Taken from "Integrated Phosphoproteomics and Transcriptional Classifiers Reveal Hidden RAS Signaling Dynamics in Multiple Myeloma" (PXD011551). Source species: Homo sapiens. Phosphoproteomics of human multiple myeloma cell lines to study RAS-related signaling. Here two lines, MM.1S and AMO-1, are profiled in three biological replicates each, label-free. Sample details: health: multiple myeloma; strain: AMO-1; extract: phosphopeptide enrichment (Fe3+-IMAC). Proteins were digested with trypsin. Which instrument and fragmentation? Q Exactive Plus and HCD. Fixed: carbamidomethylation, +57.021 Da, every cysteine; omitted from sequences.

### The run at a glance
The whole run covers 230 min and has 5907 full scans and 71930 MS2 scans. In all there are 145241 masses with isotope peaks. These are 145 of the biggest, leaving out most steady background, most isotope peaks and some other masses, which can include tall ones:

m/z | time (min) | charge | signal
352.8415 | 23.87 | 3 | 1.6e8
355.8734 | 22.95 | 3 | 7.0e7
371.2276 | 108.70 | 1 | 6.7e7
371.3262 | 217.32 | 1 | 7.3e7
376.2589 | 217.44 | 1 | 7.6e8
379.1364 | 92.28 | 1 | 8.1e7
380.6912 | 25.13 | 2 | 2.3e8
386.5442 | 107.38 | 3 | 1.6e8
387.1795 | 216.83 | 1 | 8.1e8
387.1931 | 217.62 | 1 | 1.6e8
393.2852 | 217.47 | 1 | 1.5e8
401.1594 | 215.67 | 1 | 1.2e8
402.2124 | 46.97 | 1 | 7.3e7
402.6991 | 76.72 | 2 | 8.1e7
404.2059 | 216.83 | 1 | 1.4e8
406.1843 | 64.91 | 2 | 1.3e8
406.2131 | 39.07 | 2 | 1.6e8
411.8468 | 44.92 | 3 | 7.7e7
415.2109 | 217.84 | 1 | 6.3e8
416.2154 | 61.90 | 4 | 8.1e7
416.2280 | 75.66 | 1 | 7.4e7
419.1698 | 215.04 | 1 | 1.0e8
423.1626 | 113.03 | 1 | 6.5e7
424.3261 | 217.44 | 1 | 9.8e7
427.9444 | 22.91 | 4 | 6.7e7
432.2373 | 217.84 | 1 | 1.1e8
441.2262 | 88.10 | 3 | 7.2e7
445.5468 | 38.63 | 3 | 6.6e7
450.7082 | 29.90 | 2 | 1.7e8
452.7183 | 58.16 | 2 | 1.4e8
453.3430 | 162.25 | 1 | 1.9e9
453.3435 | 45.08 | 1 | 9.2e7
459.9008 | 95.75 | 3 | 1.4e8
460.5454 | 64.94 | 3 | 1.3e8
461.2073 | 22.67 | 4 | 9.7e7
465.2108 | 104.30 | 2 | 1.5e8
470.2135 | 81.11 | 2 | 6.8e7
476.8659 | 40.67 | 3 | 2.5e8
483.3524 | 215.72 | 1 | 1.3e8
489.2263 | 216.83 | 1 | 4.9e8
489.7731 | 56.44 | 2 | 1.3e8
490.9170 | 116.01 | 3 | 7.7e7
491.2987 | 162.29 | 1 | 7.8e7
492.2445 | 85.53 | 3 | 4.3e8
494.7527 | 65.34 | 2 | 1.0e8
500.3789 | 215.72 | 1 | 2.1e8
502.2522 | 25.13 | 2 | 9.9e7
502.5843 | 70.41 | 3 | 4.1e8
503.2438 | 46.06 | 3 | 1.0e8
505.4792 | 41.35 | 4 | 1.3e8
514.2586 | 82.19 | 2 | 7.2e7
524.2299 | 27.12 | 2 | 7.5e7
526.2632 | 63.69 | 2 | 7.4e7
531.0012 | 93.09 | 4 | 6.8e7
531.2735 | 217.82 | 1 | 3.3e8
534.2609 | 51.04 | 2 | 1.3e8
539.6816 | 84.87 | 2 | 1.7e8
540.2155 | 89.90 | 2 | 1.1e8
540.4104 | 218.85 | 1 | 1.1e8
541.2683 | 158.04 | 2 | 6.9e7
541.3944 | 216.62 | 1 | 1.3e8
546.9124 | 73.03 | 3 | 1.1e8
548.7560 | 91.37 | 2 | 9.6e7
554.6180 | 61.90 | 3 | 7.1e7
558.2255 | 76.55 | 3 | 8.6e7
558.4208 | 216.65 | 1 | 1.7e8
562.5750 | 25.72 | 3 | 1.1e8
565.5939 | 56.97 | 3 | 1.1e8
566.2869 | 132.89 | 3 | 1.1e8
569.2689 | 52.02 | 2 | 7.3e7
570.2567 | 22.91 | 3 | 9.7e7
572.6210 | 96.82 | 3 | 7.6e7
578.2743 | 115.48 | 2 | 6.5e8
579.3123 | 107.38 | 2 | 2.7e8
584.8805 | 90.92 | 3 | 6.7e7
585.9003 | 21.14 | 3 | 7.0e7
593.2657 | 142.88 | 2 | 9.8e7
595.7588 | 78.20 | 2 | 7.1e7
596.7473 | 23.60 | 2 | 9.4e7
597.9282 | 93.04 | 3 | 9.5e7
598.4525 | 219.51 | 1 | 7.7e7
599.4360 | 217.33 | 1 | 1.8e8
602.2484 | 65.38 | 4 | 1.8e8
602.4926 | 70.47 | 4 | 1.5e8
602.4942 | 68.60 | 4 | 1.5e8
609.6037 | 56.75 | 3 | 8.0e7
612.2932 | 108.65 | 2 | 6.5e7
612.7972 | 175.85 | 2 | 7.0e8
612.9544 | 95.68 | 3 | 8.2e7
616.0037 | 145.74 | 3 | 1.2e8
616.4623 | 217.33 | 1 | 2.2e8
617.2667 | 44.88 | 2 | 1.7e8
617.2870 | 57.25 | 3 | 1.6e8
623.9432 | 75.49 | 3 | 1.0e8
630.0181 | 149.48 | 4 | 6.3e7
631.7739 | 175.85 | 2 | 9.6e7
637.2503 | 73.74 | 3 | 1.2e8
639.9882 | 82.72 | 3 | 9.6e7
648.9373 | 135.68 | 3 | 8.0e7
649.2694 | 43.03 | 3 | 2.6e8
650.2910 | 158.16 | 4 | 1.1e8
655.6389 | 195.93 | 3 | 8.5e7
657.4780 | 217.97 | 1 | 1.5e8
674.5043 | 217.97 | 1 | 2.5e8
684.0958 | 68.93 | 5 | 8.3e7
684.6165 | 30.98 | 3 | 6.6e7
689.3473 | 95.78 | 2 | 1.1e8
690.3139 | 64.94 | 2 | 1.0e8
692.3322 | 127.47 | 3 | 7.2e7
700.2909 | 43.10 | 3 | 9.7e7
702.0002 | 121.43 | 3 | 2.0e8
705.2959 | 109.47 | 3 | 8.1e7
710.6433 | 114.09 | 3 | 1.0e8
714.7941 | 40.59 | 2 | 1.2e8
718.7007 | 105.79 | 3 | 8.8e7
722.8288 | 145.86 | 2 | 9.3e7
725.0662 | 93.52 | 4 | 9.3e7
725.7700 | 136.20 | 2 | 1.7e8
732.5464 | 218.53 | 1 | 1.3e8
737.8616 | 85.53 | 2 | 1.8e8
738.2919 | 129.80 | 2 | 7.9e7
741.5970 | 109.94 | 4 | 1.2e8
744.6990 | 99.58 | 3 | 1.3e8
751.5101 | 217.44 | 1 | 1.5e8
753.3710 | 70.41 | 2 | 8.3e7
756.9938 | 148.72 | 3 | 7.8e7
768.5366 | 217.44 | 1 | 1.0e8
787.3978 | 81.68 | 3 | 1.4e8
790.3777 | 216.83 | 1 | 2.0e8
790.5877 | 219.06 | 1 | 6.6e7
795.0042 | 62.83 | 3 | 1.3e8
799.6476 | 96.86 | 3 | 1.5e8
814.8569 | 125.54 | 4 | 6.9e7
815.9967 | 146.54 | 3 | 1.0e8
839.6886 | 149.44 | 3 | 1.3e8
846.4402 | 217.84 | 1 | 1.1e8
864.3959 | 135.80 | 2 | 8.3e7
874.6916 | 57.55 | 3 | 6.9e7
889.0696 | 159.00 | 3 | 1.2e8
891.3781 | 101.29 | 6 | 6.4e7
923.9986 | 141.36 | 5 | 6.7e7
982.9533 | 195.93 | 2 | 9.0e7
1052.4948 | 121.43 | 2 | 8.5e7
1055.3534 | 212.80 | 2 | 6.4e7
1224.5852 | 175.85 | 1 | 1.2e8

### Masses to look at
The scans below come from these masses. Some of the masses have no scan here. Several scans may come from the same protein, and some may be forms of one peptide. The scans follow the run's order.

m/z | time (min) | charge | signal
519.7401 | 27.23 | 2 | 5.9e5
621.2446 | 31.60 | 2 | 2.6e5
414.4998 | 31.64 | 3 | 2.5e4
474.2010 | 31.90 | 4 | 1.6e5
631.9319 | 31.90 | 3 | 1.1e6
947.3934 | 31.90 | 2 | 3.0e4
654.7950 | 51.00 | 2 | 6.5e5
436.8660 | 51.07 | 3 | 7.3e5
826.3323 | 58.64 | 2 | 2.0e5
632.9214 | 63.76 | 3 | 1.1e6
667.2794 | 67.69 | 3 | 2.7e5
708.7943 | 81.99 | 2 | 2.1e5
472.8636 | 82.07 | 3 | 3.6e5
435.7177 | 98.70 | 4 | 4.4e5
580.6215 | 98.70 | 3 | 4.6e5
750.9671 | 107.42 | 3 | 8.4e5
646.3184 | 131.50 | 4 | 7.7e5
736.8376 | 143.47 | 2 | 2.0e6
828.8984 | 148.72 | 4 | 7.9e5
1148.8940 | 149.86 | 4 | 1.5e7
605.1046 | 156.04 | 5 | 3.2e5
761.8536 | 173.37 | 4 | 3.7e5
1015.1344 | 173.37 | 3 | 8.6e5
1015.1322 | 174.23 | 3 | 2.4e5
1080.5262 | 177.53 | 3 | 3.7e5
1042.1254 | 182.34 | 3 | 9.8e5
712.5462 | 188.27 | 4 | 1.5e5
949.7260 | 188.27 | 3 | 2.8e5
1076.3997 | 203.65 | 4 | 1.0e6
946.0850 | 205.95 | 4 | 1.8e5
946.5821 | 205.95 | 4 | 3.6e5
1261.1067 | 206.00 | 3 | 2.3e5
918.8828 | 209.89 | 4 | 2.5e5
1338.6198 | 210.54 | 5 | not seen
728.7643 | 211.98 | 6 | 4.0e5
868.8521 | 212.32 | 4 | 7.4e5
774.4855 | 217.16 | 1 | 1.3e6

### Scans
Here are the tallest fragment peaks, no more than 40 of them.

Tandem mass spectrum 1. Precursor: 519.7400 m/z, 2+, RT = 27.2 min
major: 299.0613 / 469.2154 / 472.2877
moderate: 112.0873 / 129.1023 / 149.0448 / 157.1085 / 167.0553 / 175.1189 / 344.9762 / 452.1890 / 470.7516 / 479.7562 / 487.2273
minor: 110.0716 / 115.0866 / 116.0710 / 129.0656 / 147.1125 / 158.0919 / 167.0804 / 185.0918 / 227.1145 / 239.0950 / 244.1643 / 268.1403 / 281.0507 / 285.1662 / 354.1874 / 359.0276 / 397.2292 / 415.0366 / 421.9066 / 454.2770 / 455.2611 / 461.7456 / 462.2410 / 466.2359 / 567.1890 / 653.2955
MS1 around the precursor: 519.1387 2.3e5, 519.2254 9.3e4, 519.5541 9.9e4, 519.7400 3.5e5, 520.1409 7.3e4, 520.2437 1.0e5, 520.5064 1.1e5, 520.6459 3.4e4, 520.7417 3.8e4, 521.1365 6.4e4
Matched peaks:
112.0873	R-17 immonium
157.1085	y1-18
158.0919	y1-17
167.0804	int. PS-18
175.1189	y1
185.0918	int. PS
268.1403	b2-17
285.1662	b2
354.1874	b3-98
454.2770	y4-18
455.2611	y4-17
469.2154	b4-98
470.7516	precursor-98^2
472.2877	y4
567.1890	b4
653.2955	b6-98
Candidate: RQS[Phospho]DPSIR (confidence 99%)

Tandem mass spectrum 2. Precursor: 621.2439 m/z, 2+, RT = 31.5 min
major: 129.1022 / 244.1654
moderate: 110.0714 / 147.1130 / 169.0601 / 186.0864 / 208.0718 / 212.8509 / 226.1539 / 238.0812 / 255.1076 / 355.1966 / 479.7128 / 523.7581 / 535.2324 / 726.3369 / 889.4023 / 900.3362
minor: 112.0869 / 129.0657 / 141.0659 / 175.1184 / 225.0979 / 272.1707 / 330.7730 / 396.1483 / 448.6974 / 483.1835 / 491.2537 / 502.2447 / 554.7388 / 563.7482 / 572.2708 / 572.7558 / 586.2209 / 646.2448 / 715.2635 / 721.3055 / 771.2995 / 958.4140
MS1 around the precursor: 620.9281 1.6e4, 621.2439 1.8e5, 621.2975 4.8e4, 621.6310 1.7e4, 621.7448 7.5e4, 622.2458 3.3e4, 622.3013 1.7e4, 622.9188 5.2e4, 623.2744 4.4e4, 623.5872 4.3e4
Matched peaks:
110.0714	H immonium
129.1022	y1-18
147.1130	y1
169.0601	b2-17
186.0864	b2
225.0979	int. SH
226.1539	y2-18
244.1654	y2
255.1076	b3-98
355.1966	y3-18
396.1483	int. HEE
479.7128	y8-98^2
483.1835	int. SHEE
502.2447	y4
726.3369	y6
771.2995	b7-98
889.4023	y7
900.3362	b8-98
958.4140	y8-98
Candidate: GQS[Phospho]YSHEEPK (confidence 99%)

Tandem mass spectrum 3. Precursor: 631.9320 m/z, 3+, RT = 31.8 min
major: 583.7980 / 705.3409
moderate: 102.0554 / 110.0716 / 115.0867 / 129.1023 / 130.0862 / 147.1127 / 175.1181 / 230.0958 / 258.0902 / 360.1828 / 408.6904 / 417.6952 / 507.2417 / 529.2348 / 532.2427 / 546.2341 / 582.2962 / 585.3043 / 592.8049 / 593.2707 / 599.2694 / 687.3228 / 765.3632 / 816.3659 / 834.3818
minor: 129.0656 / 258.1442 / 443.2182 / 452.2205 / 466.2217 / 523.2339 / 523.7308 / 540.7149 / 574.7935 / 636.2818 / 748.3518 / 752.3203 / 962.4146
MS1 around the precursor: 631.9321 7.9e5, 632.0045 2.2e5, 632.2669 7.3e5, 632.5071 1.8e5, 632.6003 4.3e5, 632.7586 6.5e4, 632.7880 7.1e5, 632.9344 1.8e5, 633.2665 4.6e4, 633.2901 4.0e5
Matched peaks:
102.0554	a1
110.0716	H immonium
129.1023	y1-18
130.0862	y1-17
147.1127	y1
230.0958	int. PC-28
258.0902	int. PC
258.1442	y2-18
417.6952	b7-98^2
466.2217	b8-98^2
507.2417	y5
529.2348	b4
546.2341	b9-98^2
599.2694	precursor-98^3
705.3409	y7
752.3203	y13-18^2
765.3632	b6
834.3818	b7-98
Candidate: EQDRVHS[Phospho]PCPTSGSEK (confidence 90%)

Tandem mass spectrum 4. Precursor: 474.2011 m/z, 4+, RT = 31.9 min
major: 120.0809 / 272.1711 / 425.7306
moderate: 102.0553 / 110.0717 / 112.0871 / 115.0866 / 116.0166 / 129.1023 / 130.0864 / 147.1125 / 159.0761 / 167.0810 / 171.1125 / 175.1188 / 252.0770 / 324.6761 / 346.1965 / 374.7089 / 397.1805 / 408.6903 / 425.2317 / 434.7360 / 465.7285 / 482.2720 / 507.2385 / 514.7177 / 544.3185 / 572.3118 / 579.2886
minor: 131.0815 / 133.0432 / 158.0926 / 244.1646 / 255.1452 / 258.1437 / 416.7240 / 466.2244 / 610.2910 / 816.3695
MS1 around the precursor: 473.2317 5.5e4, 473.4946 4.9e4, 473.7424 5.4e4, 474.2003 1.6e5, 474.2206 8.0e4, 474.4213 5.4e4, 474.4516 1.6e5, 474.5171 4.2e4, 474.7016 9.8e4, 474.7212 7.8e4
Matched peaks:
102.0553	a1
110.0717	H immonium
112.0871	R-17 immonium
129.1023	y1-18
130.0864	y1-17
133.0432	C(cam) immonium
147.1125	y1
258.1437	y2-18
466.2244	b8-98^2
507.2385	y5
610.2910	b5-18
Candidate: EQDRVHS[Phospho]PCPTSGSEK (confidence 60%)

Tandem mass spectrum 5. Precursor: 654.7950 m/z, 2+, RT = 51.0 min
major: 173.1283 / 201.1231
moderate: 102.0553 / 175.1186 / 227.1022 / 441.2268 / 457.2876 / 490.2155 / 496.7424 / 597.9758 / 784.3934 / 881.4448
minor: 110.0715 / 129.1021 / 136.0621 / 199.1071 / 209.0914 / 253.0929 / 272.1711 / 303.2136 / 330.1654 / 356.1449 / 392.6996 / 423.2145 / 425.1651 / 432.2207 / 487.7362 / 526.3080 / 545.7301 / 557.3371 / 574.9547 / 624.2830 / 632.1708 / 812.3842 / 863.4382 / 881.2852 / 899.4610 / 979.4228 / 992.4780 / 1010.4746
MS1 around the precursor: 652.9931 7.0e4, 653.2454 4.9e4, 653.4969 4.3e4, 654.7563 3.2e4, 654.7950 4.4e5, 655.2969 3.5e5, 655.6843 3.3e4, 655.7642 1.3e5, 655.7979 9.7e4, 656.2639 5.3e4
Matched peaks:
102.0553	E immonium
173.1283	a2
175.1186	y1
199.1071	int. EP-28
201.1231	b2
209.0914	int. EP-18
227.1022	int. EP
303.2136	y2
330.1654	b3
356.1449	int. EPE
392.6996	y7-98^2
441.2268	y8-98^2
457.2876	y4
490.2155	y8^2
526.3080	y5-98
545.7301	y9-18^2
624.2830	y5
784.3934	y7-98
881.4448	y8-98
979.4228	y8
Candidate: SLEPEES[Phospho]PGKR (confidence 99%)

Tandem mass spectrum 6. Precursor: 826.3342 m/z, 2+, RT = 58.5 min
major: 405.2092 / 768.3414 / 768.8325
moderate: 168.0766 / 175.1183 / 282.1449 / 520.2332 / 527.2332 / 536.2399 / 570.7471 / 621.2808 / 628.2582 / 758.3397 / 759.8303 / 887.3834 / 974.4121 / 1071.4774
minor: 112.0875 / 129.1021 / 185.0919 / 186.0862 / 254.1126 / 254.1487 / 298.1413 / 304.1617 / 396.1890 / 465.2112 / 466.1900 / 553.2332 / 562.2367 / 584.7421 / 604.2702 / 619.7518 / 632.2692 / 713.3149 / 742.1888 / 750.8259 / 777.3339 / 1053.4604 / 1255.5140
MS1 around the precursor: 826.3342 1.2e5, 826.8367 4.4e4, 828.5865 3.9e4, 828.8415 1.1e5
Matched peaks:
112.0875	R-17 immonium
168.0766	b2-18
175.1183	y1
185.0919	int. PS
186.0862	b2
282.1449	b3-17
304.1617	y2
396.1890	b4-18
405.2092	y3
520.2332	y4
527.2332	y9-18^2
536.2399	y9^2
570.7471	y10-98^2
621.2808	y5
628.2582	y11-98^2
713.3149	y13-98^2
758.3397	y6
777.3339	precursor-98^2
887.3834	y7
974.4121	y8
1053.4604	y9-18
1071.4774	y9
1255.5140	y11-98
Candidate: QGLDS[Phospho]PSEHTDTER (confidence 99%)

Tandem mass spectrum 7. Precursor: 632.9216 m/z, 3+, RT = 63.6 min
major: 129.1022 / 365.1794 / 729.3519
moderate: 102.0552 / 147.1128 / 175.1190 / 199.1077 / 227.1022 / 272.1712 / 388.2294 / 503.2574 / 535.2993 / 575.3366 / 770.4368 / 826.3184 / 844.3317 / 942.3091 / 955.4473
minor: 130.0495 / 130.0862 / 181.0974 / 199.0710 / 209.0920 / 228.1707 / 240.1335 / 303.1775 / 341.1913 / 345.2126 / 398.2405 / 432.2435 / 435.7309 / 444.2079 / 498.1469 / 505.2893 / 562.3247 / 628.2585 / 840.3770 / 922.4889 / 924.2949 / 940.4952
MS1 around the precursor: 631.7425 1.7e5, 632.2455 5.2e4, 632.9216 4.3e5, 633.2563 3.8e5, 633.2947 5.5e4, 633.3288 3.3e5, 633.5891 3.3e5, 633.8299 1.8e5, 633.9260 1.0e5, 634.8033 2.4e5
Matched peaks:
102.0552	E immonium
175.1190	y1
199.1077	int. EP-28
209.0920	int. EP-18
227.1022	int. EP
365.1794	y6^2
388.2294	y3
444.2079	b4
503.2574	y4
628.2585	b6-98
729.3519	y6
840.3770	y7-18
844.3317	b8-98
924.2949	b8-18
942.3091	b8
955.4473	y8
Candidate: KAEDS[Phospho]DSEPEPEDNVR (confidence 70%); KAEDSDS[Phospho]EPEPEDNVR (confidence 20%)

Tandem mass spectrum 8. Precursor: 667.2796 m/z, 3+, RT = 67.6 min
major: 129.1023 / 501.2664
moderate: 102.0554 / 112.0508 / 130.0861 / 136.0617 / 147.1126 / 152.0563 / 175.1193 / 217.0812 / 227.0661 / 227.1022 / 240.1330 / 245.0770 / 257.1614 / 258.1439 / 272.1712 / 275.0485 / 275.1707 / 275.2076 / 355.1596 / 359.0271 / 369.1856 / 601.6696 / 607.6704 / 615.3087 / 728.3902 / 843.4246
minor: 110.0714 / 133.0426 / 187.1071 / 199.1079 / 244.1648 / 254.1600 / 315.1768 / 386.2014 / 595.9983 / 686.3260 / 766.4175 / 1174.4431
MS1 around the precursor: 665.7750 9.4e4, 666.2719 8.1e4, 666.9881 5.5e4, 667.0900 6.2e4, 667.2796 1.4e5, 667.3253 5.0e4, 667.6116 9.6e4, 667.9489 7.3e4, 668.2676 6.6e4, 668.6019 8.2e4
Matched peaks:
102.0554	E immonium
129.1023	y1-18
130.0861	y1-17
147.1126	y1
257.1614	y2-18
258.1439	y2-17
275.1707	y2
315.1768	b3
355.1596	int. PEQ
386.2014	y3-18
501.2664	y4
615.3087	y5
686.3260	b7-98
728.3902	y6
843.4246	y7
Candidate: GRTS[Phospho]STNEDEDLNPEQK (confidence 40%); GRTSS[Phospho]TNEDEDLNPEQK (confidence 35%); GRTSST[Phospho]NEDEDLNPEQK (confidence 15%)

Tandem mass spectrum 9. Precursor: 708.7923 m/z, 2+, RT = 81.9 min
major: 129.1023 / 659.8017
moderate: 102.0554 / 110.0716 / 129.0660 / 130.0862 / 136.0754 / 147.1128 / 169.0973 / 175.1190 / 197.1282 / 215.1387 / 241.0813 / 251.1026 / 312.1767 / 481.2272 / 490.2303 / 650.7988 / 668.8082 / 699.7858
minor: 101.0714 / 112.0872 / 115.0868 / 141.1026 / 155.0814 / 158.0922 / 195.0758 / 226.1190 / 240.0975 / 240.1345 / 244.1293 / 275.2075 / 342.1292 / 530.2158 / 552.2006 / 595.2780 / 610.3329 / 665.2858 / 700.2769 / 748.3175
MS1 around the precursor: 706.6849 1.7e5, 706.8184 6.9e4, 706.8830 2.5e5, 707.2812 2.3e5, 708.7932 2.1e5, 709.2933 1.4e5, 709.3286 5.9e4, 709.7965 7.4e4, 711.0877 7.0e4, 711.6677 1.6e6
Matched peaks:
102.0554	a1
112.0872	R-17 immonium
158.0922	y1-17
175.1190	y1
215.1387	a2
481.2272	y8-98^2
530.2158	y8^2
552.2006	y4
595.2780	y10-98^2
659.8017	precursor-98^2
665.2858	y5
699.7858	precursor-18^2
700.2769	precursor-17^2
748.3175	y6-98
Candidate: ELDGRT[Phospho]LCGCR (confidence 99%)

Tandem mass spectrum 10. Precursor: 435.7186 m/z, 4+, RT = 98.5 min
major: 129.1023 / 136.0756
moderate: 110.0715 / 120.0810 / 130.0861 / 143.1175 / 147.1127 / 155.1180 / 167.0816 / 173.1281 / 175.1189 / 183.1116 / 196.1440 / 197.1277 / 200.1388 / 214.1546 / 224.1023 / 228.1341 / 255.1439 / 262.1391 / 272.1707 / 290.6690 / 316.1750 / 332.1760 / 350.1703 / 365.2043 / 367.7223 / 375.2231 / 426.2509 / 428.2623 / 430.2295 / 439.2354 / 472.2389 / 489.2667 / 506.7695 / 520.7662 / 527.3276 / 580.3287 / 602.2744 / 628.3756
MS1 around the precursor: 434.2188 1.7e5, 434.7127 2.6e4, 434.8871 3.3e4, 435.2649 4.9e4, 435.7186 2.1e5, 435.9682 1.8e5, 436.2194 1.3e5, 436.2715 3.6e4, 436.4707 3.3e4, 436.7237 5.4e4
Matched peaks:
110.0715	H immonium
129.1023	y1-18
130.0861	y1-17
136.0756	Y immonium
147.1127	y1
200.1388	int. LN-28
228.1341	int. LN
262.1391	y2
290.6690	b5^2
365.2043	b3
375.2231	y3
439.2354	b8-98^2
472.2389	y4-17
489.2667	y4
520.7662	b9-98^2
580.3287	b5
Candidate: RAHSKS[Phospho]LDYLNLDK (confidence 90%); RAHS[Phospho]KSLDYLNLDK (confidence 5%)

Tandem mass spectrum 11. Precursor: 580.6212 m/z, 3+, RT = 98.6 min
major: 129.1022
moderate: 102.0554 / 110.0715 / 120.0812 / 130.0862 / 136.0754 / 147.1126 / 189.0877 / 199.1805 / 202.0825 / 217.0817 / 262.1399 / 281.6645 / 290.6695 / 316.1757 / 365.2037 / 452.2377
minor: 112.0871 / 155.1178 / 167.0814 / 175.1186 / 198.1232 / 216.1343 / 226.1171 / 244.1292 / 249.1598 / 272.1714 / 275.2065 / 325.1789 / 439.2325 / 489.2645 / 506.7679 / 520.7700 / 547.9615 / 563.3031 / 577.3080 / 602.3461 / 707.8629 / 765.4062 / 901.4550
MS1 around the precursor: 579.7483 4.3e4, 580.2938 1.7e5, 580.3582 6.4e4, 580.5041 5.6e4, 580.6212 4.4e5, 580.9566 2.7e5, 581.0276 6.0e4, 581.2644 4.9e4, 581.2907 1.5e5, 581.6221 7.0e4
Same neutral mass as scan 10, at another charge and at about the same time. Recurring here: that scan's b3, b5^2, y1, y2 and y4.
Matched peaks:
110.0715	H immonium
112.0871	R-17 immonium
129.1022	y1-18
130.0862	y1-17
136.0754	Y immonium
147.1126	y1
198.1232	int. SK-18
216.1343	int. SK
244.1292	y2-18
262.1399	y2
281.6645	b5-18^2
290.6695	b5^2
325.1789	b6-98^2
365.2037	b3
439.2325	b8-98^2
452.2377	b4
489.2645	y4
520.7700	b9-98^2
547.9615	precursor-98^3
563.3031	b5-17
577.3080	b10-98^2
602.3461	y5
707.8629	y12-98^2
765.4062	y6
Candidate: RAHSKS[Phospho]LDYLNLDK (confidence 95%)

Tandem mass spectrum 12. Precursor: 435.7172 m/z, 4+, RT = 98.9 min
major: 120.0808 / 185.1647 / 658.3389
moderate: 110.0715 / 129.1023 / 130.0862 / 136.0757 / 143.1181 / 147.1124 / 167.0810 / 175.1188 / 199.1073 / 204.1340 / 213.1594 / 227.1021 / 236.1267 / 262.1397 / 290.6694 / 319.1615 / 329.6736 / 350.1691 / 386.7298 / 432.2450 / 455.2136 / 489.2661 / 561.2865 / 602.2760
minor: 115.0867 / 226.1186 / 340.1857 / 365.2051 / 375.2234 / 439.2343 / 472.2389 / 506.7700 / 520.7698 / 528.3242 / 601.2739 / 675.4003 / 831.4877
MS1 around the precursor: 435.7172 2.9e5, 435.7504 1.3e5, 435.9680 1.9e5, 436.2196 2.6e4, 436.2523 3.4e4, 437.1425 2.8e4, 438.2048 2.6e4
Same neutral mass as scan 11, at another charge and at about the same time. Recurring here: scan 11's b3, b5^2, y1, y2 and y4.
Matched peaks:
110.0715	H immonium
129.1023	y1-18
130.0862	y1-17
136.0757	Y immonium
147.1124	y1
262.1397	y2
290.6694	b5^2
365.2051	b3
375.2234	y3
439.2343	b8-98^2
472.2389	y4-17
489.2661	y4
520.7698	b9-98^2
Candidate: RAHSKS[Phospho]LDYLNLDK (confidence 80%); RAHS[Phospho]KSLDYLNLDK (confidence 15%)

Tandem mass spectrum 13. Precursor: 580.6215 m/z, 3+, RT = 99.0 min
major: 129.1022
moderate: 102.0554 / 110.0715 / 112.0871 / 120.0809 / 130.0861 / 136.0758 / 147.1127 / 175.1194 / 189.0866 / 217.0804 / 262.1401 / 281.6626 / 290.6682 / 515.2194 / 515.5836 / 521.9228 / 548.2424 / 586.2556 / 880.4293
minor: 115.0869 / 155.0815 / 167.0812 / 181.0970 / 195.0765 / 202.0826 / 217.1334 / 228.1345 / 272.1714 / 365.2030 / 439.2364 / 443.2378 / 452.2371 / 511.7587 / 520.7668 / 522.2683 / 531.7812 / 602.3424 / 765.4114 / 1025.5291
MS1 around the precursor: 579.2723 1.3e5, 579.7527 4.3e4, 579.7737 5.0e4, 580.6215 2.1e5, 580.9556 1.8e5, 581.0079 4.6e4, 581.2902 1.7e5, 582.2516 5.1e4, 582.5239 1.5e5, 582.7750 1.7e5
The same precursor as scan 11 and at about the same time. The peaks in common include that scan's b3, b4, b5^2, y1, y2, y5 and y6.
Matched peaks:
110.0715	H immonium
112.0871	R-17 immonium
129.1022	y1-18
130.0861	y1-17
136.0758	Y immonium
147.1127	y1
262.1401	y2
281.6626	b5-18^2
290.6682	b5^2
365.2030	b3
439.2364	b8-98^2
452.2371	b4
520.7668	b9-98^2
531.7812	y9-98^2
602.3424	y5
765.4114	y6
880.4293	y7
Candidate: RAHSKS[Phospho]LDYLNLDK (confidence 90%); RAHS[Phospho]KSLDYLNLDK (confidence 5%)

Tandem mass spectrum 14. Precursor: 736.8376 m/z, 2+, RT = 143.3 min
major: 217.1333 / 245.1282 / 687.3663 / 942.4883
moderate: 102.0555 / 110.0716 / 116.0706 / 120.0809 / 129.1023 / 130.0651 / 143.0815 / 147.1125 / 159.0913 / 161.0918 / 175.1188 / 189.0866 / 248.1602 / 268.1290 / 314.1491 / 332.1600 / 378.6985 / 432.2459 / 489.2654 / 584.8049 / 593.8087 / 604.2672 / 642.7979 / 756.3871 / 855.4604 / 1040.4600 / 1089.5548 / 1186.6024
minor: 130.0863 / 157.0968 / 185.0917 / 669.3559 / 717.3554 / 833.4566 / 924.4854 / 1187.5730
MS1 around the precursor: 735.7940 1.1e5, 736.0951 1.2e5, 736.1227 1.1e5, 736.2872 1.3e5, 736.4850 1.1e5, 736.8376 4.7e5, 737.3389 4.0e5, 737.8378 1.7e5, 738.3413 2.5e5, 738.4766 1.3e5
Matched peaks:
120.0809	F immonium
129.1023	y1-18
130.0863	y1-17
147.1125	y1
157.0968	int. SP-28
161.0918	a2
185.0917	int. SP
189.0866	b2
217.1333	int. PF-28
245.1282	int. PF
248.1602	y2
268.1290	b3-18
314.1491	int. SPF-18
332.1600	int. SPF
378.6985	y8-98^2
432.2459	y4
489.2654	y5
593.8087	y12-98^2
642.7979	y12^2
669.3559	y7-18
687.3663	y7
756.3871	y8-98
855.4604	y9-98
942.4883	y10-98
1040.4600	y10
1089.5548	y11-98
1186.6024	y12-98
Candidate: TSPFSVS[Phospho]PTGPSTK (confidence 99%)

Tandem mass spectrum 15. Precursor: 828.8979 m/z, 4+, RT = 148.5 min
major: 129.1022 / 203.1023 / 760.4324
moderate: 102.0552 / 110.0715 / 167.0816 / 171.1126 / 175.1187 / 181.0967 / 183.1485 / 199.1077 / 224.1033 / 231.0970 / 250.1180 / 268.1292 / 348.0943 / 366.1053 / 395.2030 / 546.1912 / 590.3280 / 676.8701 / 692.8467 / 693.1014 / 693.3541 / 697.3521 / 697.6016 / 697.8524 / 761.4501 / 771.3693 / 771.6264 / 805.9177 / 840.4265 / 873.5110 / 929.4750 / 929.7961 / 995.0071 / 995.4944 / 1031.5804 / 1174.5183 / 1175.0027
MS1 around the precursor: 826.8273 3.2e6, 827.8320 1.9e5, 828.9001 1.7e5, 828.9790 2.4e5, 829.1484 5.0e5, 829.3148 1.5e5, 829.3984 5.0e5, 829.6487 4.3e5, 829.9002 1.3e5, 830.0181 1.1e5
Matched peaks:
102.0552	E immonium
110.0715	H immonium
175.1187	y1
203.1023	a2
231.0970	b2
348.0943	int. PTS[Phospho]-18
366.1053	int. PTS[Phospho]
590.3280	y6
676.8701	y14^2
760.4324	y8
771.3693	y31^4
771.6264	y31^4 13C
805.9177	y17^2
840.4265	y26^3
873.5110	y9
995.0071	y21^2
1031.5804	y11
Candidate: TEPTS[Phospho]PTPSAFKGPSHSGNPSHGTLGLSGTLGR (confidence 45%); TEPTSPT[Phospho]PSAFKGPSHSGNPSHGTLGLSGTLGR (confidence 25%); TEPTSPTPS[Phospho]AFKGPSHSGNPSHGTLGLSGTLGR (confidence 10%); TEPT[Phospho]SPTPSAFKGPSHSGNPSHGTLGLSGTLGR (confidence 5%)

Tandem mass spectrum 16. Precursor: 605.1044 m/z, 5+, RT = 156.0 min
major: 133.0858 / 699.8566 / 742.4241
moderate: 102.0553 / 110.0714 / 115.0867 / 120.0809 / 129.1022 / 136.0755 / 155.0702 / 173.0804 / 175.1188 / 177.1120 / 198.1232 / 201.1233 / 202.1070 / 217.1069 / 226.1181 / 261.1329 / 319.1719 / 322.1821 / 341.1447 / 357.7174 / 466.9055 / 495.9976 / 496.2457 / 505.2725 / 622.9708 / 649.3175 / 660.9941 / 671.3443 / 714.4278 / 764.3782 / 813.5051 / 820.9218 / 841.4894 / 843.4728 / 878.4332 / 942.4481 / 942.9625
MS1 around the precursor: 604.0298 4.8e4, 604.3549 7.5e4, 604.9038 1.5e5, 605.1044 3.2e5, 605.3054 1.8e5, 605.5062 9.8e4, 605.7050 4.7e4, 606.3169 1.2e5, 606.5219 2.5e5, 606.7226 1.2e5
Matched peaks: none made
Candidate: none found

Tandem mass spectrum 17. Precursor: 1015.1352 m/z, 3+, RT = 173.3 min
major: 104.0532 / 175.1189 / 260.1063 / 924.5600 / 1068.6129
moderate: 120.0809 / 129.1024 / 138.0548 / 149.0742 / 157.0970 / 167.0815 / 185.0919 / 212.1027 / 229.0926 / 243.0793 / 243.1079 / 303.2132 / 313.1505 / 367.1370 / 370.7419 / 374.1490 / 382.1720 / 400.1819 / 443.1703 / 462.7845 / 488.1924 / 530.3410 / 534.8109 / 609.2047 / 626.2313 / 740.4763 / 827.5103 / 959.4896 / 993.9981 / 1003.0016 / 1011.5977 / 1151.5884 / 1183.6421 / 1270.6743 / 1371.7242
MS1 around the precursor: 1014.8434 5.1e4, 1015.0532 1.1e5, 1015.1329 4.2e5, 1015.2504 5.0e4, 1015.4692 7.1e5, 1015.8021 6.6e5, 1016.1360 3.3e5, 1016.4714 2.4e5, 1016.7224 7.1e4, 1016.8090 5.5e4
Matched peaks:
104.0532	M immonium
120.0809	F immonium
157.0970	int. PS-28
167.0815	int. PS-18
175.1189	y1
185.0919	int. PS
212.1027	int. PN
229.0926	int. NN
243.0793	b2-17
243.1079	int. QN
260.1063	b2
303.2132	y2
313.1505	int. PNT
370.7419	y7^2
374.1490	b3
400.1819	int. SPNT
462.7845	y9^2
488.1924	b4
530.3410	y5
534.8109	y11^2
740.4763	y7
827.5103	y8
924.5600	y9
959.4896	y19^2
993.9981	y20-18^2
1003.0016	y20^2
1011.5977	y10
1068.6129	y11
1151.5884	y23^2
1183.6421	y12
1270.6743	y13
1371.7242	y14
Candidate: MQNNSS[Phospho]PSISPNTSFTSDGSPSPLGGIKR (confidence 85%); MQNNS[Phospho]SPSISPNTSFTSDGSPSPLGGIKR (confidence 10%)

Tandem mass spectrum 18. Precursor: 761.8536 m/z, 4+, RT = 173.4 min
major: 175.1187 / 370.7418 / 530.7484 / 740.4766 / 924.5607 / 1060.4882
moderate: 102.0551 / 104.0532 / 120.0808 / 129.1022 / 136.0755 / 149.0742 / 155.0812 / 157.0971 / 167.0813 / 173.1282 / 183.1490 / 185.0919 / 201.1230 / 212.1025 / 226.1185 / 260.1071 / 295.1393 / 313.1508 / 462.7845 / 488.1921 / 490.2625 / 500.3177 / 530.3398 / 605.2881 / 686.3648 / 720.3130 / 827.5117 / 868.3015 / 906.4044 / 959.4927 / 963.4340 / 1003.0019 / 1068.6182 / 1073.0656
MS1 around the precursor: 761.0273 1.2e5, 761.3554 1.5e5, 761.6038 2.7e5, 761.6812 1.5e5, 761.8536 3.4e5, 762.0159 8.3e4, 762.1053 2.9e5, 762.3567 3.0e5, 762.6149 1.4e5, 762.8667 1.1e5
Matched peaks:
104.0532	M immonium
120.0808	F immonium
157.0971	int. PS-28
167.0813	int. PS-18
173.1282	int. SI-28
175.1187	y1
185.0919	int. PS
201.1230	int. SI
212.1025	int. PN
260.1071	b2
295.1393	int. PNT-18
313.1508	int. PNT
370.7418	y7^2
462.7845	y9^2
488.1921	b4
530.3398	y5
686.3648	y14^2
740.4766	y7
827.5117	y8
924.5607	y9
959.4927	y19^2
1003.0019	y20^2
1068.6182	y11
Candidate: MQNNSS[Phospho]PSISPNTSFTSDGSPSPLGGIKR picked at isotope +1 (confidence 60%); MQNNSSPS[Phospho]ISPNTSFTSDGSPSPLGGIKR picked at isotope +1 (confidence 10%); MQNNS[Phospho]SPSISPNTSFTSDGSPSPLGGIKR picked at isotope +1 (confidence 10%); MQNNSSPSIS[Phospho]PNTSFTSDGSPSPLGGIKR picked at isotope +1 (confidence 5%)

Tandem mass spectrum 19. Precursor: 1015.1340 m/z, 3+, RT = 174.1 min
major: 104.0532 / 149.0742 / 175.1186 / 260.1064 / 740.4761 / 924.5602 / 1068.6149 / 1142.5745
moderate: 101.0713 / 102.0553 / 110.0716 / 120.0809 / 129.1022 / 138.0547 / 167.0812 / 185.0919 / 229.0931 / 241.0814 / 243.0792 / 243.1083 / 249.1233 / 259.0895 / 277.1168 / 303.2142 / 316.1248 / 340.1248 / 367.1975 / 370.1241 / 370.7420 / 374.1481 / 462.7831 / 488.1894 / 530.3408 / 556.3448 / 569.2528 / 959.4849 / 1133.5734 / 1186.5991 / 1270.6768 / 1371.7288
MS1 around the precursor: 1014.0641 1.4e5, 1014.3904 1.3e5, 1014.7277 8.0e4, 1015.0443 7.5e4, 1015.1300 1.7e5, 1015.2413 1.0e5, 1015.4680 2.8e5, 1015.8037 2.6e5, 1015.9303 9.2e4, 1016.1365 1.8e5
Same precursor as scan 17. A modification may sit on another residue here, which would move the fragments between the two sites. The peaks in common include that scan's y7, y7^2, y9, y9^2, y11, y13, y14 and y19^2.
Matched peaks:
101.0713	Q immonium
104.0532	M immonium
120.0809	F immonium
167.0812	int. SP-18
175.1186	y1
185.0919	int. SP
229.0931	int. NN
243.0792	b2-17
243.1083	int. QN
249.1233	int. FT
260.1064	b2
303.2142	y2
316.1248	int. NNS
370.7420	y7^2
374.1481	b3
462.7831	y9^2
488.1894	b4
530.3408	y5
740.4761	y7
924.5602	y9
959.4849	y19^2
1068.6149	y11
1142.5745	y23-98^2
1270.6768	y13
1371.7288	y14
Candidate: MQNNSSPSIS[Phospho]PNTSFTSDGSPSPLGGIKR (confidence 65%); MQNNSSPS[Phospho]ISPNTSFTSDGSPSPLGGIKR (confidence 15%); MQNNSS[Phospho]PSISPNTSFTSDGSPSPLGGIKR (confidence 5%)

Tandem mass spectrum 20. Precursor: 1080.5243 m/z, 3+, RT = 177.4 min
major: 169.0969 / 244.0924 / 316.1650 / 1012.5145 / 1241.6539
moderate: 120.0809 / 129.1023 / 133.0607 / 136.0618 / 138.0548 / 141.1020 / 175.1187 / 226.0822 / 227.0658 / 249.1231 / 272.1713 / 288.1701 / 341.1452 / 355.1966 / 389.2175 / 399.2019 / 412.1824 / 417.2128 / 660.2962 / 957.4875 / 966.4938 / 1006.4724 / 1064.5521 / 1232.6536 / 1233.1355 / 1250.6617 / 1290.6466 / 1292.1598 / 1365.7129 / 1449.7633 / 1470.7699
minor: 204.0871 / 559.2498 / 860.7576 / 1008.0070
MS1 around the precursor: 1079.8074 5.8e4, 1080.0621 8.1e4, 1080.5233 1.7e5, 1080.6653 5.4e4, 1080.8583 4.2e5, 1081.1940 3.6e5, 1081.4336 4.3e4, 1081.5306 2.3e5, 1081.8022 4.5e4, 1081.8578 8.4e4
Matched peaks:
120.0809	F immonium
141.1020	int. PA-28
169.0969	int. PA
175.1187	y1
226.0822	b2-18
227.0658	b2-17
244.0924	b2
249.1231	int. FT
272.1713	y2
316.1650	int. PAF
341.1452	b3
355.1966	int. PSGI
412.1824	b4
417.2128	int. PAFT
559.2498	b5
660.2962	b6
957.4875	y19-98^2
1006.4724	y19^2
1008.0070	y20-98^2
1012.5145	y10
1064.5521	y21-98^2
1241.6539	y25-98^2
1290.6466	y25^2
1292.1598	y26-98^2
1365.7129	y27-98^2
Candidate: DQPAFTPSGILTPHALGSRNS[Phospho]PGSQVASNPR (confidence 75%); DQPAFTPSGILTPHALGS[Phospho]RNSPGSQVASNPR (confidence 15%)

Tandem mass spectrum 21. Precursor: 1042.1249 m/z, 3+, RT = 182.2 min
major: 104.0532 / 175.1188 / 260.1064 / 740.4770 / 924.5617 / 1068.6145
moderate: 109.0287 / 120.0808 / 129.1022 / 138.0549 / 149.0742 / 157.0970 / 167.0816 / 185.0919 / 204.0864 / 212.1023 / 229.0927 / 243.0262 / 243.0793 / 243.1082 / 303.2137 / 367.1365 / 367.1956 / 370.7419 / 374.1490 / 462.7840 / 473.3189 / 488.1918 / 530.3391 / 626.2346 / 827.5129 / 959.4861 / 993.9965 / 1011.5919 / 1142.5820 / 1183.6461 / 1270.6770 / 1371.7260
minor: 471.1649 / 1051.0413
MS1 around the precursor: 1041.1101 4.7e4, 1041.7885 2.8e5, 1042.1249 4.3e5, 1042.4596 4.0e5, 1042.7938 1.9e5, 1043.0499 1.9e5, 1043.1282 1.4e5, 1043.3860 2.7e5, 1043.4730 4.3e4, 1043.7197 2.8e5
Matched peaks:
104.0532	M immonium
120.0808	F immonium
157.0970	int. PS-28
167.0816	int. PS-18
175.1188	y1
185.0919	int. PS
212.1023	int. PN
229.0927	int. NN
243.0793	b2-17
243.1082	int. QN
260.1064	b2
303.2137	y2
370.7419	y7^2
374.1490	b3
462.7840	y9^2
471.1649	b4-17
473.3189	y4
488.1918	b4
530.3391	y5
740.4770	y7
827.5129	y8
924.5617	y9
959.4861	y19^2
993.9965	y20-98^2
1011.5919	y10
1068.6145	y11
1142.5820	y23-98^2
1183.6461	y12
1270.6770	y13
1371.7260	y14
Candidate: MQNNSS[Phospho]PSIS[Phospho]PNTSFTSDGSPSPLGGIKR picked at isotope +1 (confidence 85%); MQNNS[Phospho]SPSIS[Phospho]PNTSFTSDGSPSPLGGIKR picked at isotope +1 (confidence 5%)

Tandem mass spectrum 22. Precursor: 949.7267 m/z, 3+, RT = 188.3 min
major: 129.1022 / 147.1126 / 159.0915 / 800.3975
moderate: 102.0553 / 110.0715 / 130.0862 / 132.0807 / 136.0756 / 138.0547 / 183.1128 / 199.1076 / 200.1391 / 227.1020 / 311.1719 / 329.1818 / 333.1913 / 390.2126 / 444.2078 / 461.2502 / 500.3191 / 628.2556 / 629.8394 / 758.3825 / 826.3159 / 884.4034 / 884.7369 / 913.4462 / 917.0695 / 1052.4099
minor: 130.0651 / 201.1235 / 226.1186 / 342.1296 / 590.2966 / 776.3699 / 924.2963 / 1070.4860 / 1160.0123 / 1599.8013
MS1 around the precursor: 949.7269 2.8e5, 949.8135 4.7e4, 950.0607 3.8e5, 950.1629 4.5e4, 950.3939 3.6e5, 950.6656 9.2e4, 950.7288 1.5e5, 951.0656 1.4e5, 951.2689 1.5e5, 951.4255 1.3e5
Matched peaks:
102.0553	E immonium
129.1022	y1-18
130.0862	y1-17
147.1126	y1
159.0915	W immonium
183.1128	b2-17
199.1076	int. EP-28
200.1391	b2
227.1020	int. EP
311.1719	b3-18
329.1818	b3
333.1913	y2
342.1296	int. PED
390.2126	y3
444.2078	b4
461.2502	y4
590.2966	y5
628.2556	b6-98
629.8394	y10^2
776.3699	y6
800.3975	y13^2
913.4462	y15^2
917.0695	precursor-98^3
924.2963	b8-98
1599.8013	y13
Candidate: KAEDS[Phospho]DS[Phospho]EPEPEDNVRLWEAGWK (confidence 99%)

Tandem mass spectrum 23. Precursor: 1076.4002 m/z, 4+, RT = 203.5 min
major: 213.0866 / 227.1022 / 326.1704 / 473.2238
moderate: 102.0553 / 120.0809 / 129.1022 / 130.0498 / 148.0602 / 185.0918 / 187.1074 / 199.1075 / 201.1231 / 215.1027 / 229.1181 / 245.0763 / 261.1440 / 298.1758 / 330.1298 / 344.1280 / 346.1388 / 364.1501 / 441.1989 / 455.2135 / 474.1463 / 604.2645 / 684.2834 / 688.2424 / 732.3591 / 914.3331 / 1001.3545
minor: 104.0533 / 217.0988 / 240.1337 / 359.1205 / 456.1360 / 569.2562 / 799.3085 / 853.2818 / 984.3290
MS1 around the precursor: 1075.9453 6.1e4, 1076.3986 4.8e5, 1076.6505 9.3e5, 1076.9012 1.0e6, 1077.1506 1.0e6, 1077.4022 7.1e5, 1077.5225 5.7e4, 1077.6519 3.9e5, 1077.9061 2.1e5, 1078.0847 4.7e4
Matched peaks:
102.0553	E immonium
104.0533	M immonium
120.0809	F immonium
130.0498	y1-18
148.0602	y1
217.0988	b2-18
261.1440	y2
326.1704	int. DLP
330.1298	int. DVD
344.1280	int. MPD
346.1388	b3-18
359.1205	int. GGDE
364.1501	b3
441.1989	int. PEVD
455.2135	y4-18
473.2238	y4
569.2562	int. PEVDGA
604.2645	y5
732.3591	y6
853.2818	b7-17
984.3290	b8-17
1001.3545	b8
Candidate: FSEMM[Oxidation]NNMGGDEDVDLPEVDGADDDSQDS[Phospho]DDEKMPDLE (confidence 35%); FSEMM[Oxidation]NNMGGDEDVDLPEVDGADDDS[Phospho]QDSDDEKMPDLE (confidence 15%); FSEM[Oxidation]MNNMGGDEDVDLPEVDGADDDS[Phospho]QDSDDEKMPDLE (confidence 5%)

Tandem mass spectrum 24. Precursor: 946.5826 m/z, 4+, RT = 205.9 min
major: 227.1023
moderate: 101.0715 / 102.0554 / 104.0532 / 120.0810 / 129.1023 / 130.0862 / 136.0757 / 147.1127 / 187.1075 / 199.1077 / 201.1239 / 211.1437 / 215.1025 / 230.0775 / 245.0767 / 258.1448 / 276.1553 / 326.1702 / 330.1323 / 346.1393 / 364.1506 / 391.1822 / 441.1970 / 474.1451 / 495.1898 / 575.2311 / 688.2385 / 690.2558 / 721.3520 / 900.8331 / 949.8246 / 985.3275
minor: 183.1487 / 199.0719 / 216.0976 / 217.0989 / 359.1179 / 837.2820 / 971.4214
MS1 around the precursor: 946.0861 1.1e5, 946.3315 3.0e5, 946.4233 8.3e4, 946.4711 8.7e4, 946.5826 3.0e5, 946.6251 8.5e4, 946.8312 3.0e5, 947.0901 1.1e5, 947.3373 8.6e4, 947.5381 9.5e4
Matched peaks:
101.0715	Q immonium
102.0554	E immonium
104.0532	M immonium
120.0810	F immonium
129.1023	y1-18
130.0862	y1-17
147.1127	y1
217.0989	b2-18
230.0775	int. GGD
258.1448	y2-18
276.1553	y2
326.1702	int. DLP
330.1323	int. DVD
346.1393	b3-18
359.1179	int. GGDE
364.1506	b3
391.1822	y3
441.1970	int. PEVD
495.1898	b4
575.2311	y5-98
690.2558	y6-98
949.8246	y17-98^2
Candidate: FSEMMNNMGGDEDVDLPEVDGADDDS[Phospho]QDS[Phospho]DDEK picked at isotope +2 (confidence 85%)

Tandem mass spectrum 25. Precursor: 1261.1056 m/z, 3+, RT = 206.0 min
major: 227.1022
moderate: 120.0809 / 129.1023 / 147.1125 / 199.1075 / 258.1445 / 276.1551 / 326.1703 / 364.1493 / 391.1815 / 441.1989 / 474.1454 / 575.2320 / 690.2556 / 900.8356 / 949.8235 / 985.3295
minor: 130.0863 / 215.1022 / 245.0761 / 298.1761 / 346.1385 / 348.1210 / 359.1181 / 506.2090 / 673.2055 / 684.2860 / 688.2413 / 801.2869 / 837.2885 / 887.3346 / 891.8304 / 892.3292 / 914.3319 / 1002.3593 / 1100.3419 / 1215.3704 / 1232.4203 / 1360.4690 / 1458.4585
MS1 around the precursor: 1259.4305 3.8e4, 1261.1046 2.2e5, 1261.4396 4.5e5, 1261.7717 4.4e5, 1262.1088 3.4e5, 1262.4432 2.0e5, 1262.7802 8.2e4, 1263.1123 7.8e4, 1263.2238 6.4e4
Matched peaks:
120.0809	F immonium
129.1023	y1-18
130.0863	y1-17
147.1125	y1
258.1445	y2-18
276.1551	y2
326.1703	int. DLP
346.1385	b3-18
348.1210	int. SEM
359.1181	int. GGDE
364.1493	b3
391.1815	y3
441.1989	int. PEVD
506.2090	y4
575.2320	y5-98
673.2055	y5
690.2556	y6-98
837.2885	b7-17
949.8235	y17-98^2
1100.3419	y9-98
1215.3704	y10-98
1458.4585	y13-98
Candidate: FSEMMNNMGGDEDVDLPEVDGADDDS[Phospho]QDS[Phospho]DDEK (confidence 90%)

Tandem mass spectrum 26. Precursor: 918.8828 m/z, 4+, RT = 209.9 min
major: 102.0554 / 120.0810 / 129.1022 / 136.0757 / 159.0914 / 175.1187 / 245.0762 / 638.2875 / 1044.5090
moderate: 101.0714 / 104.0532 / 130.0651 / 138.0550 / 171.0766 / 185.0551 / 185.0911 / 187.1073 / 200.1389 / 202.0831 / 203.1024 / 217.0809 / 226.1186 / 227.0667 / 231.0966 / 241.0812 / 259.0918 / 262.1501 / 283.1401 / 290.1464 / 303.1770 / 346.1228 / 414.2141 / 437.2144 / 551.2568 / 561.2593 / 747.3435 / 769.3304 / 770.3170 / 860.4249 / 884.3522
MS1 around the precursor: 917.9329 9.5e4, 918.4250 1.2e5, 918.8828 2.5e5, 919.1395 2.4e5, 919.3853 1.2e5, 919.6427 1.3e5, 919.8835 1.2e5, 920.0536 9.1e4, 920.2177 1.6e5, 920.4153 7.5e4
Matched peaks:
102.0554	E immonium
104.0532	M immonium
120.0810	F immonium
159.0914	W immonium
175.1187	y1
200.1389	b2
290.1464	y2
414.2141	int. LNW
437.2144	y3
551.2568	y4
638.2875	y5
769.3304	y6
884.3522	y7
Candidate: AKLNWLS[Phospho]VDFNNWKDWEDDSDEDMSNFDR picked at isotope +1 (confidence 70%); AKLN[Deamidated]WLS[Phospho]VDFNNWKDWEDDSDEDMSNFDR (confidence 5%); AKLNWLS[Phospho]VDFN[Deamidated]NWKDWEDDSDEDMSNFDR (confidence 5%); AKLNWLS[Phospho]VDFNN[Deamidated]WKDWEDDSDEDMSNFDR (confidence 5%)

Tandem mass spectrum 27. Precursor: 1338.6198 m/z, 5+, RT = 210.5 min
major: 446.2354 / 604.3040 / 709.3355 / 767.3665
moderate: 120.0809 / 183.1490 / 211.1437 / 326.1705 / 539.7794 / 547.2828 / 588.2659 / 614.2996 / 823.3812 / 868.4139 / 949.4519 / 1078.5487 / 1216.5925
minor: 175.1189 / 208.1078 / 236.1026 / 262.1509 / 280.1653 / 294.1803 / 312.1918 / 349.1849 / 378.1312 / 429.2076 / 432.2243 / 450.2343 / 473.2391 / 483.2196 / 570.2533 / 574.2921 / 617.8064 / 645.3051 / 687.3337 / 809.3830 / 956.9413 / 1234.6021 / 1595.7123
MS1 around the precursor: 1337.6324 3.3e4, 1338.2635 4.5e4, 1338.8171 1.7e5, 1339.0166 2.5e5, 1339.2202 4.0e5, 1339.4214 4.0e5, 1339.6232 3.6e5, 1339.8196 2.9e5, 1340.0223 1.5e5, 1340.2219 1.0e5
Matched peaks: none made
Candidate: no confident match

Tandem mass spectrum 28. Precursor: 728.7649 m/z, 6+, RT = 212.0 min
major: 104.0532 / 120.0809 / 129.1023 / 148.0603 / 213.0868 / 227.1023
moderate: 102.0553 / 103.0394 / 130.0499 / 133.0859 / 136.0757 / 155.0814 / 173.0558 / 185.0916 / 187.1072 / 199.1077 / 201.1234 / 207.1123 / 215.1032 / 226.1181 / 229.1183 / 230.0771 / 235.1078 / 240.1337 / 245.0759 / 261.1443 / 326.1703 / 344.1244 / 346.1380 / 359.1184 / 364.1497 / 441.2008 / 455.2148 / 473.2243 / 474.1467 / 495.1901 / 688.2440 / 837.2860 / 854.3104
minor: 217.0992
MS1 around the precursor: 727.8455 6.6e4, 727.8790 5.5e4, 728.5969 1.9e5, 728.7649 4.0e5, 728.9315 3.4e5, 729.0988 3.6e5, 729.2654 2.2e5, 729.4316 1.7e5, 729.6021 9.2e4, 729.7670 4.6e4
Matched peaks:
102.0553	E immonium
104.0532	M immonium
120.0809	F immonium
130.0499	y1-18
148.0603	y1
173.0558	int. GD
185.0916	int. PD-28
187.1072	int. DV-28
199.1077	int. PE-28
201.1234	int. DL-28
207.1123	a2
213.0868	int. PD
215.1032	int. DV
217.0992	b2-18
227.1023	int. PE
229.1183	int. DL
230.0771	int. GGD
235.1078	b2
245.0759	int. DE
261.1443	y2
326.1703	int. DLP
344.1244	int. MPD
346.1380	b3-18
359.1184	int. GGDE
364.1497	b3
441.2008	int. PEVD
455.2148	y4-18
473.2243	y4
495.1901	b4
837.2860	b7-17
854.3104	b7
Candidate: FSEMMNNMGGDEDVDLPEVDGADDDS[Phospho]QDS[Phospho]DDEKMPDLE picked at isotope +1 (confidence 60%)

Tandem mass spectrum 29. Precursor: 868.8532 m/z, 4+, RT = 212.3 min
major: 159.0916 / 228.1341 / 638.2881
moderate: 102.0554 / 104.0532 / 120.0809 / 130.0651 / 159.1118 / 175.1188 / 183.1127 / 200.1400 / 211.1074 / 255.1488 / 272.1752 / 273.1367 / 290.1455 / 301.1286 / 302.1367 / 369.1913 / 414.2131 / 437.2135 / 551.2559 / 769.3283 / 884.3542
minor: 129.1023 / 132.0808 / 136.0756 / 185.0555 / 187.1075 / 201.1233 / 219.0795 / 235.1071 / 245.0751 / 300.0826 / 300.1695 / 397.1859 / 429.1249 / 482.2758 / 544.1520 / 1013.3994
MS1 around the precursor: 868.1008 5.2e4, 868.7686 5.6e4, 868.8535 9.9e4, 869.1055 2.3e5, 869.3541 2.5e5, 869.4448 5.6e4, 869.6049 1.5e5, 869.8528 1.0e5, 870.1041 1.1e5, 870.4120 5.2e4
Matched peaks:
102.0554	E immonium
104.0532	M immonium
120.0809	F immonium
159.0916	W immonium
159.1118	int. SV-28
175.1188	y1
183.1127	int. LS-18
187.1075	int. SV
200.1400	a2
201.1233	int. LS
211.1074	b2-17
219.0795	int. MS
228.1341	b2
245.0751	int. ED
272.1752	int. WL-28
273.1367	int. NW-28
290.1455	y2
300.1695	int. WL
301.1286	int. NW
302.1367	int. SVD
397.1859	b3-17
414.2131	b3
437.2135	y3
551.2559	y4
638.2881	y5
769.3283	y6
884.3542	y7
1013.3994	y8
Candidate: LNWLSVDFNNWKDWEDDS[Phospho]DEDMSNFDR (confidence 65%); LNWLS[Phospho]VDFNNWKDWEDDSDEDMSNFDR (confidence 20%)

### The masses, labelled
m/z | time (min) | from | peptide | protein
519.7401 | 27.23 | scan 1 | RQS[Phospho]DPSIR | ZC3H12C (or a close relative)
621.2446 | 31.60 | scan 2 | GQS[Phospho]YSHEEPK | ZC3H12C
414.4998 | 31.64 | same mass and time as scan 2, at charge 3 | GQS[Phospho]YSHEEPK | ZC3H12C
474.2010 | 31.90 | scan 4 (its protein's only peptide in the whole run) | EQDRVHS[Phospho]PCPTSGSEK (uncertain) | RNPC3, if the peptide is right (rests on one peptide)
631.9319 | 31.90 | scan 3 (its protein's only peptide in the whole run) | EQDRVHS[Phospho]PCPTSGSEK | RNPC3 (rests on one peptide)
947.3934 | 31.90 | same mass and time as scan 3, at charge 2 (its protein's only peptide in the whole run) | EQDRVHS[Phospho]PCPTSGSEK | RNPC3 (rests on one peptide)
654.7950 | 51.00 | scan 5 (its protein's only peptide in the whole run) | SLEPEES[Phospho]PGKR | PHF20 (rests on one peptide)
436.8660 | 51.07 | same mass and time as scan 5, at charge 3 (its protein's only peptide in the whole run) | SLEPEES[Phospho]PGKR | PHF20 (rests on one peptide)
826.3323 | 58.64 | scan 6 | QGLDS[Phospho]PSEHTDTER | POU2F2
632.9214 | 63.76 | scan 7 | KAEDS[Phospho]DSEPEPEDNVR (site uncertain) | XRN2
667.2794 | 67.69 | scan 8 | GRTS[Phospho]STNEDEDLNPEQK (site uncertain) | TCF12
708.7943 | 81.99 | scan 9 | ELDGRT[Phospho]LCGCR | SRSF3
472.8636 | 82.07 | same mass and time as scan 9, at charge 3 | ELDGRT[Phospho]LCGCR | SRSF3
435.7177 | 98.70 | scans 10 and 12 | RAHSKS[Phospho]LDYLNLDK (site uncertain) | MACIR
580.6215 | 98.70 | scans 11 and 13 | RAHSKS[Phospho]LDYLNLDK | MACIR
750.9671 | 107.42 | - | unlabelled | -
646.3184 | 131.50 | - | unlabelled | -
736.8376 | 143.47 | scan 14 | TSPFSVS[Phospho]PTGPSTK | POU2F2
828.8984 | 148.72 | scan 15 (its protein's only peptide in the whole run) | TEPTS[Phospho]PTPSAFKGPSHSGNPSHGTLGLSGTLGR (site uncertain) | PROSER1 (rests on one peptide)
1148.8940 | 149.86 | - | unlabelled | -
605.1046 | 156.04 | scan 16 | unlabelled | -
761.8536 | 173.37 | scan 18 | MQNNSS[Phospho]PSISPNTSFTSDGSPSPLGGIKR picked at isotope +1 (site uncertain) | XRN2
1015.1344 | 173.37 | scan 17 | MQNNSS[Phospho]PSISPNTSFTSDGSPSPLGGIKR (site uncertain) | XRN2
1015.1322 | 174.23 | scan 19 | MQNNSSPSIS[Phospho]PNTSFTSDGSPSPLGGIKR (site uncertain) | XRN2
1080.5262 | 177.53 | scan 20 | DQPAFTPSGILTPHALGSRNS[Phospho]PGSQVASNPR (site uncertain) | XRN2
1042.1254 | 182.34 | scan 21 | MQNNSS[Phospho]PSIS[Phospho]PNTSFTSDGSPSPLGGIKR picked at isotope +1 (site uncertain) | XRN2
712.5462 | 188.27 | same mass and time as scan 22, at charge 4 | KAEDS[Phospho]DS[Phospho]EPEPEDNVRLWEAGWK | XRN2
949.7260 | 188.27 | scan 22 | KAEDS[Phospho]DS[Phospho]EPEPEDNVRLWEAGWK | XRN2
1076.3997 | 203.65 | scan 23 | FSEMM[Oxidation]NNMGGDEDVDLPEVDGADDDSQDS[Phospho]DDEKMPDLE (only a guess) | PTGES3, if the peptide is right
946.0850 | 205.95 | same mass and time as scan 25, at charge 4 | FSEMMNNMGGDEDVDLPEVDGADDDS[Phospho]QDS[Phospho]DDEK | PTGES3
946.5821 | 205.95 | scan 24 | FSEMMNNMGGDEDVDLPEVDGADDDS[Phospho]QDS[Phospho]DDEK picked at isotope +2 | PTGES3
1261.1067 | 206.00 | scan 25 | FSEMMNNMGGDEDVDLPEVDGADDDS[Phospho]QDS[Phospho]DDEK | PTGES3
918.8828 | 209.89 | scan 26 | AKLNWLS[Phospho]VDFNNWKDWEDDSDEDMSNFDR picked at isotope +1 (uncertain) | PTGES3
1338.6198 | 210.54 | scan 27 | unlabelled | -
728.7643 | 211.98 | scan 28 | FSEMMNNMGGDEDVDLPEVDGADDDS[Phospho]QDS[Phospho]DDEKMPDLE picked at isotope +1 (uncertain) | PTGES3, if the peptide is right
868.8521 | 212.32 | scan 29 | LNWLSVDFNNWKDWEDDS[Phospho]DEDMSNFDR (site uncertain) | PTGES3
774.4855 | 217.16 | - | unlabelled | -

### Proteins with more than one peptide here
- Scans 1 and 2: 2 peptides of Probable ribonuclease ZC3H12C (ZC3H12C, Q9C0D7). These scans cover residues 489-496 and 687-696 of its 883 residues. 1 of the peptides could also come from a close relative.
- Scans 6 and 14: 2 peptides of POU domain, class 2, transcription factor 2 (POU2F2, P09086). These scans cover residues 22-35 and 49-62 of its 479 residues.
- Scans 7, 17, 18, 19, 20, 21 and 22: 4 peptides of 5'-3' exoribonuclease 2 (XRN2, Q9H0D6). These scans cover residues 428-458 and 466-517 of its 950 residues.
- Scans 24, 25, 26 and 29: 3 peptides of Prostaglandin E synthase 3 (PTGES3, Q15185). These scans cover residues 94-155 of its 160 residues. Scans 23 and 28 may belong here too.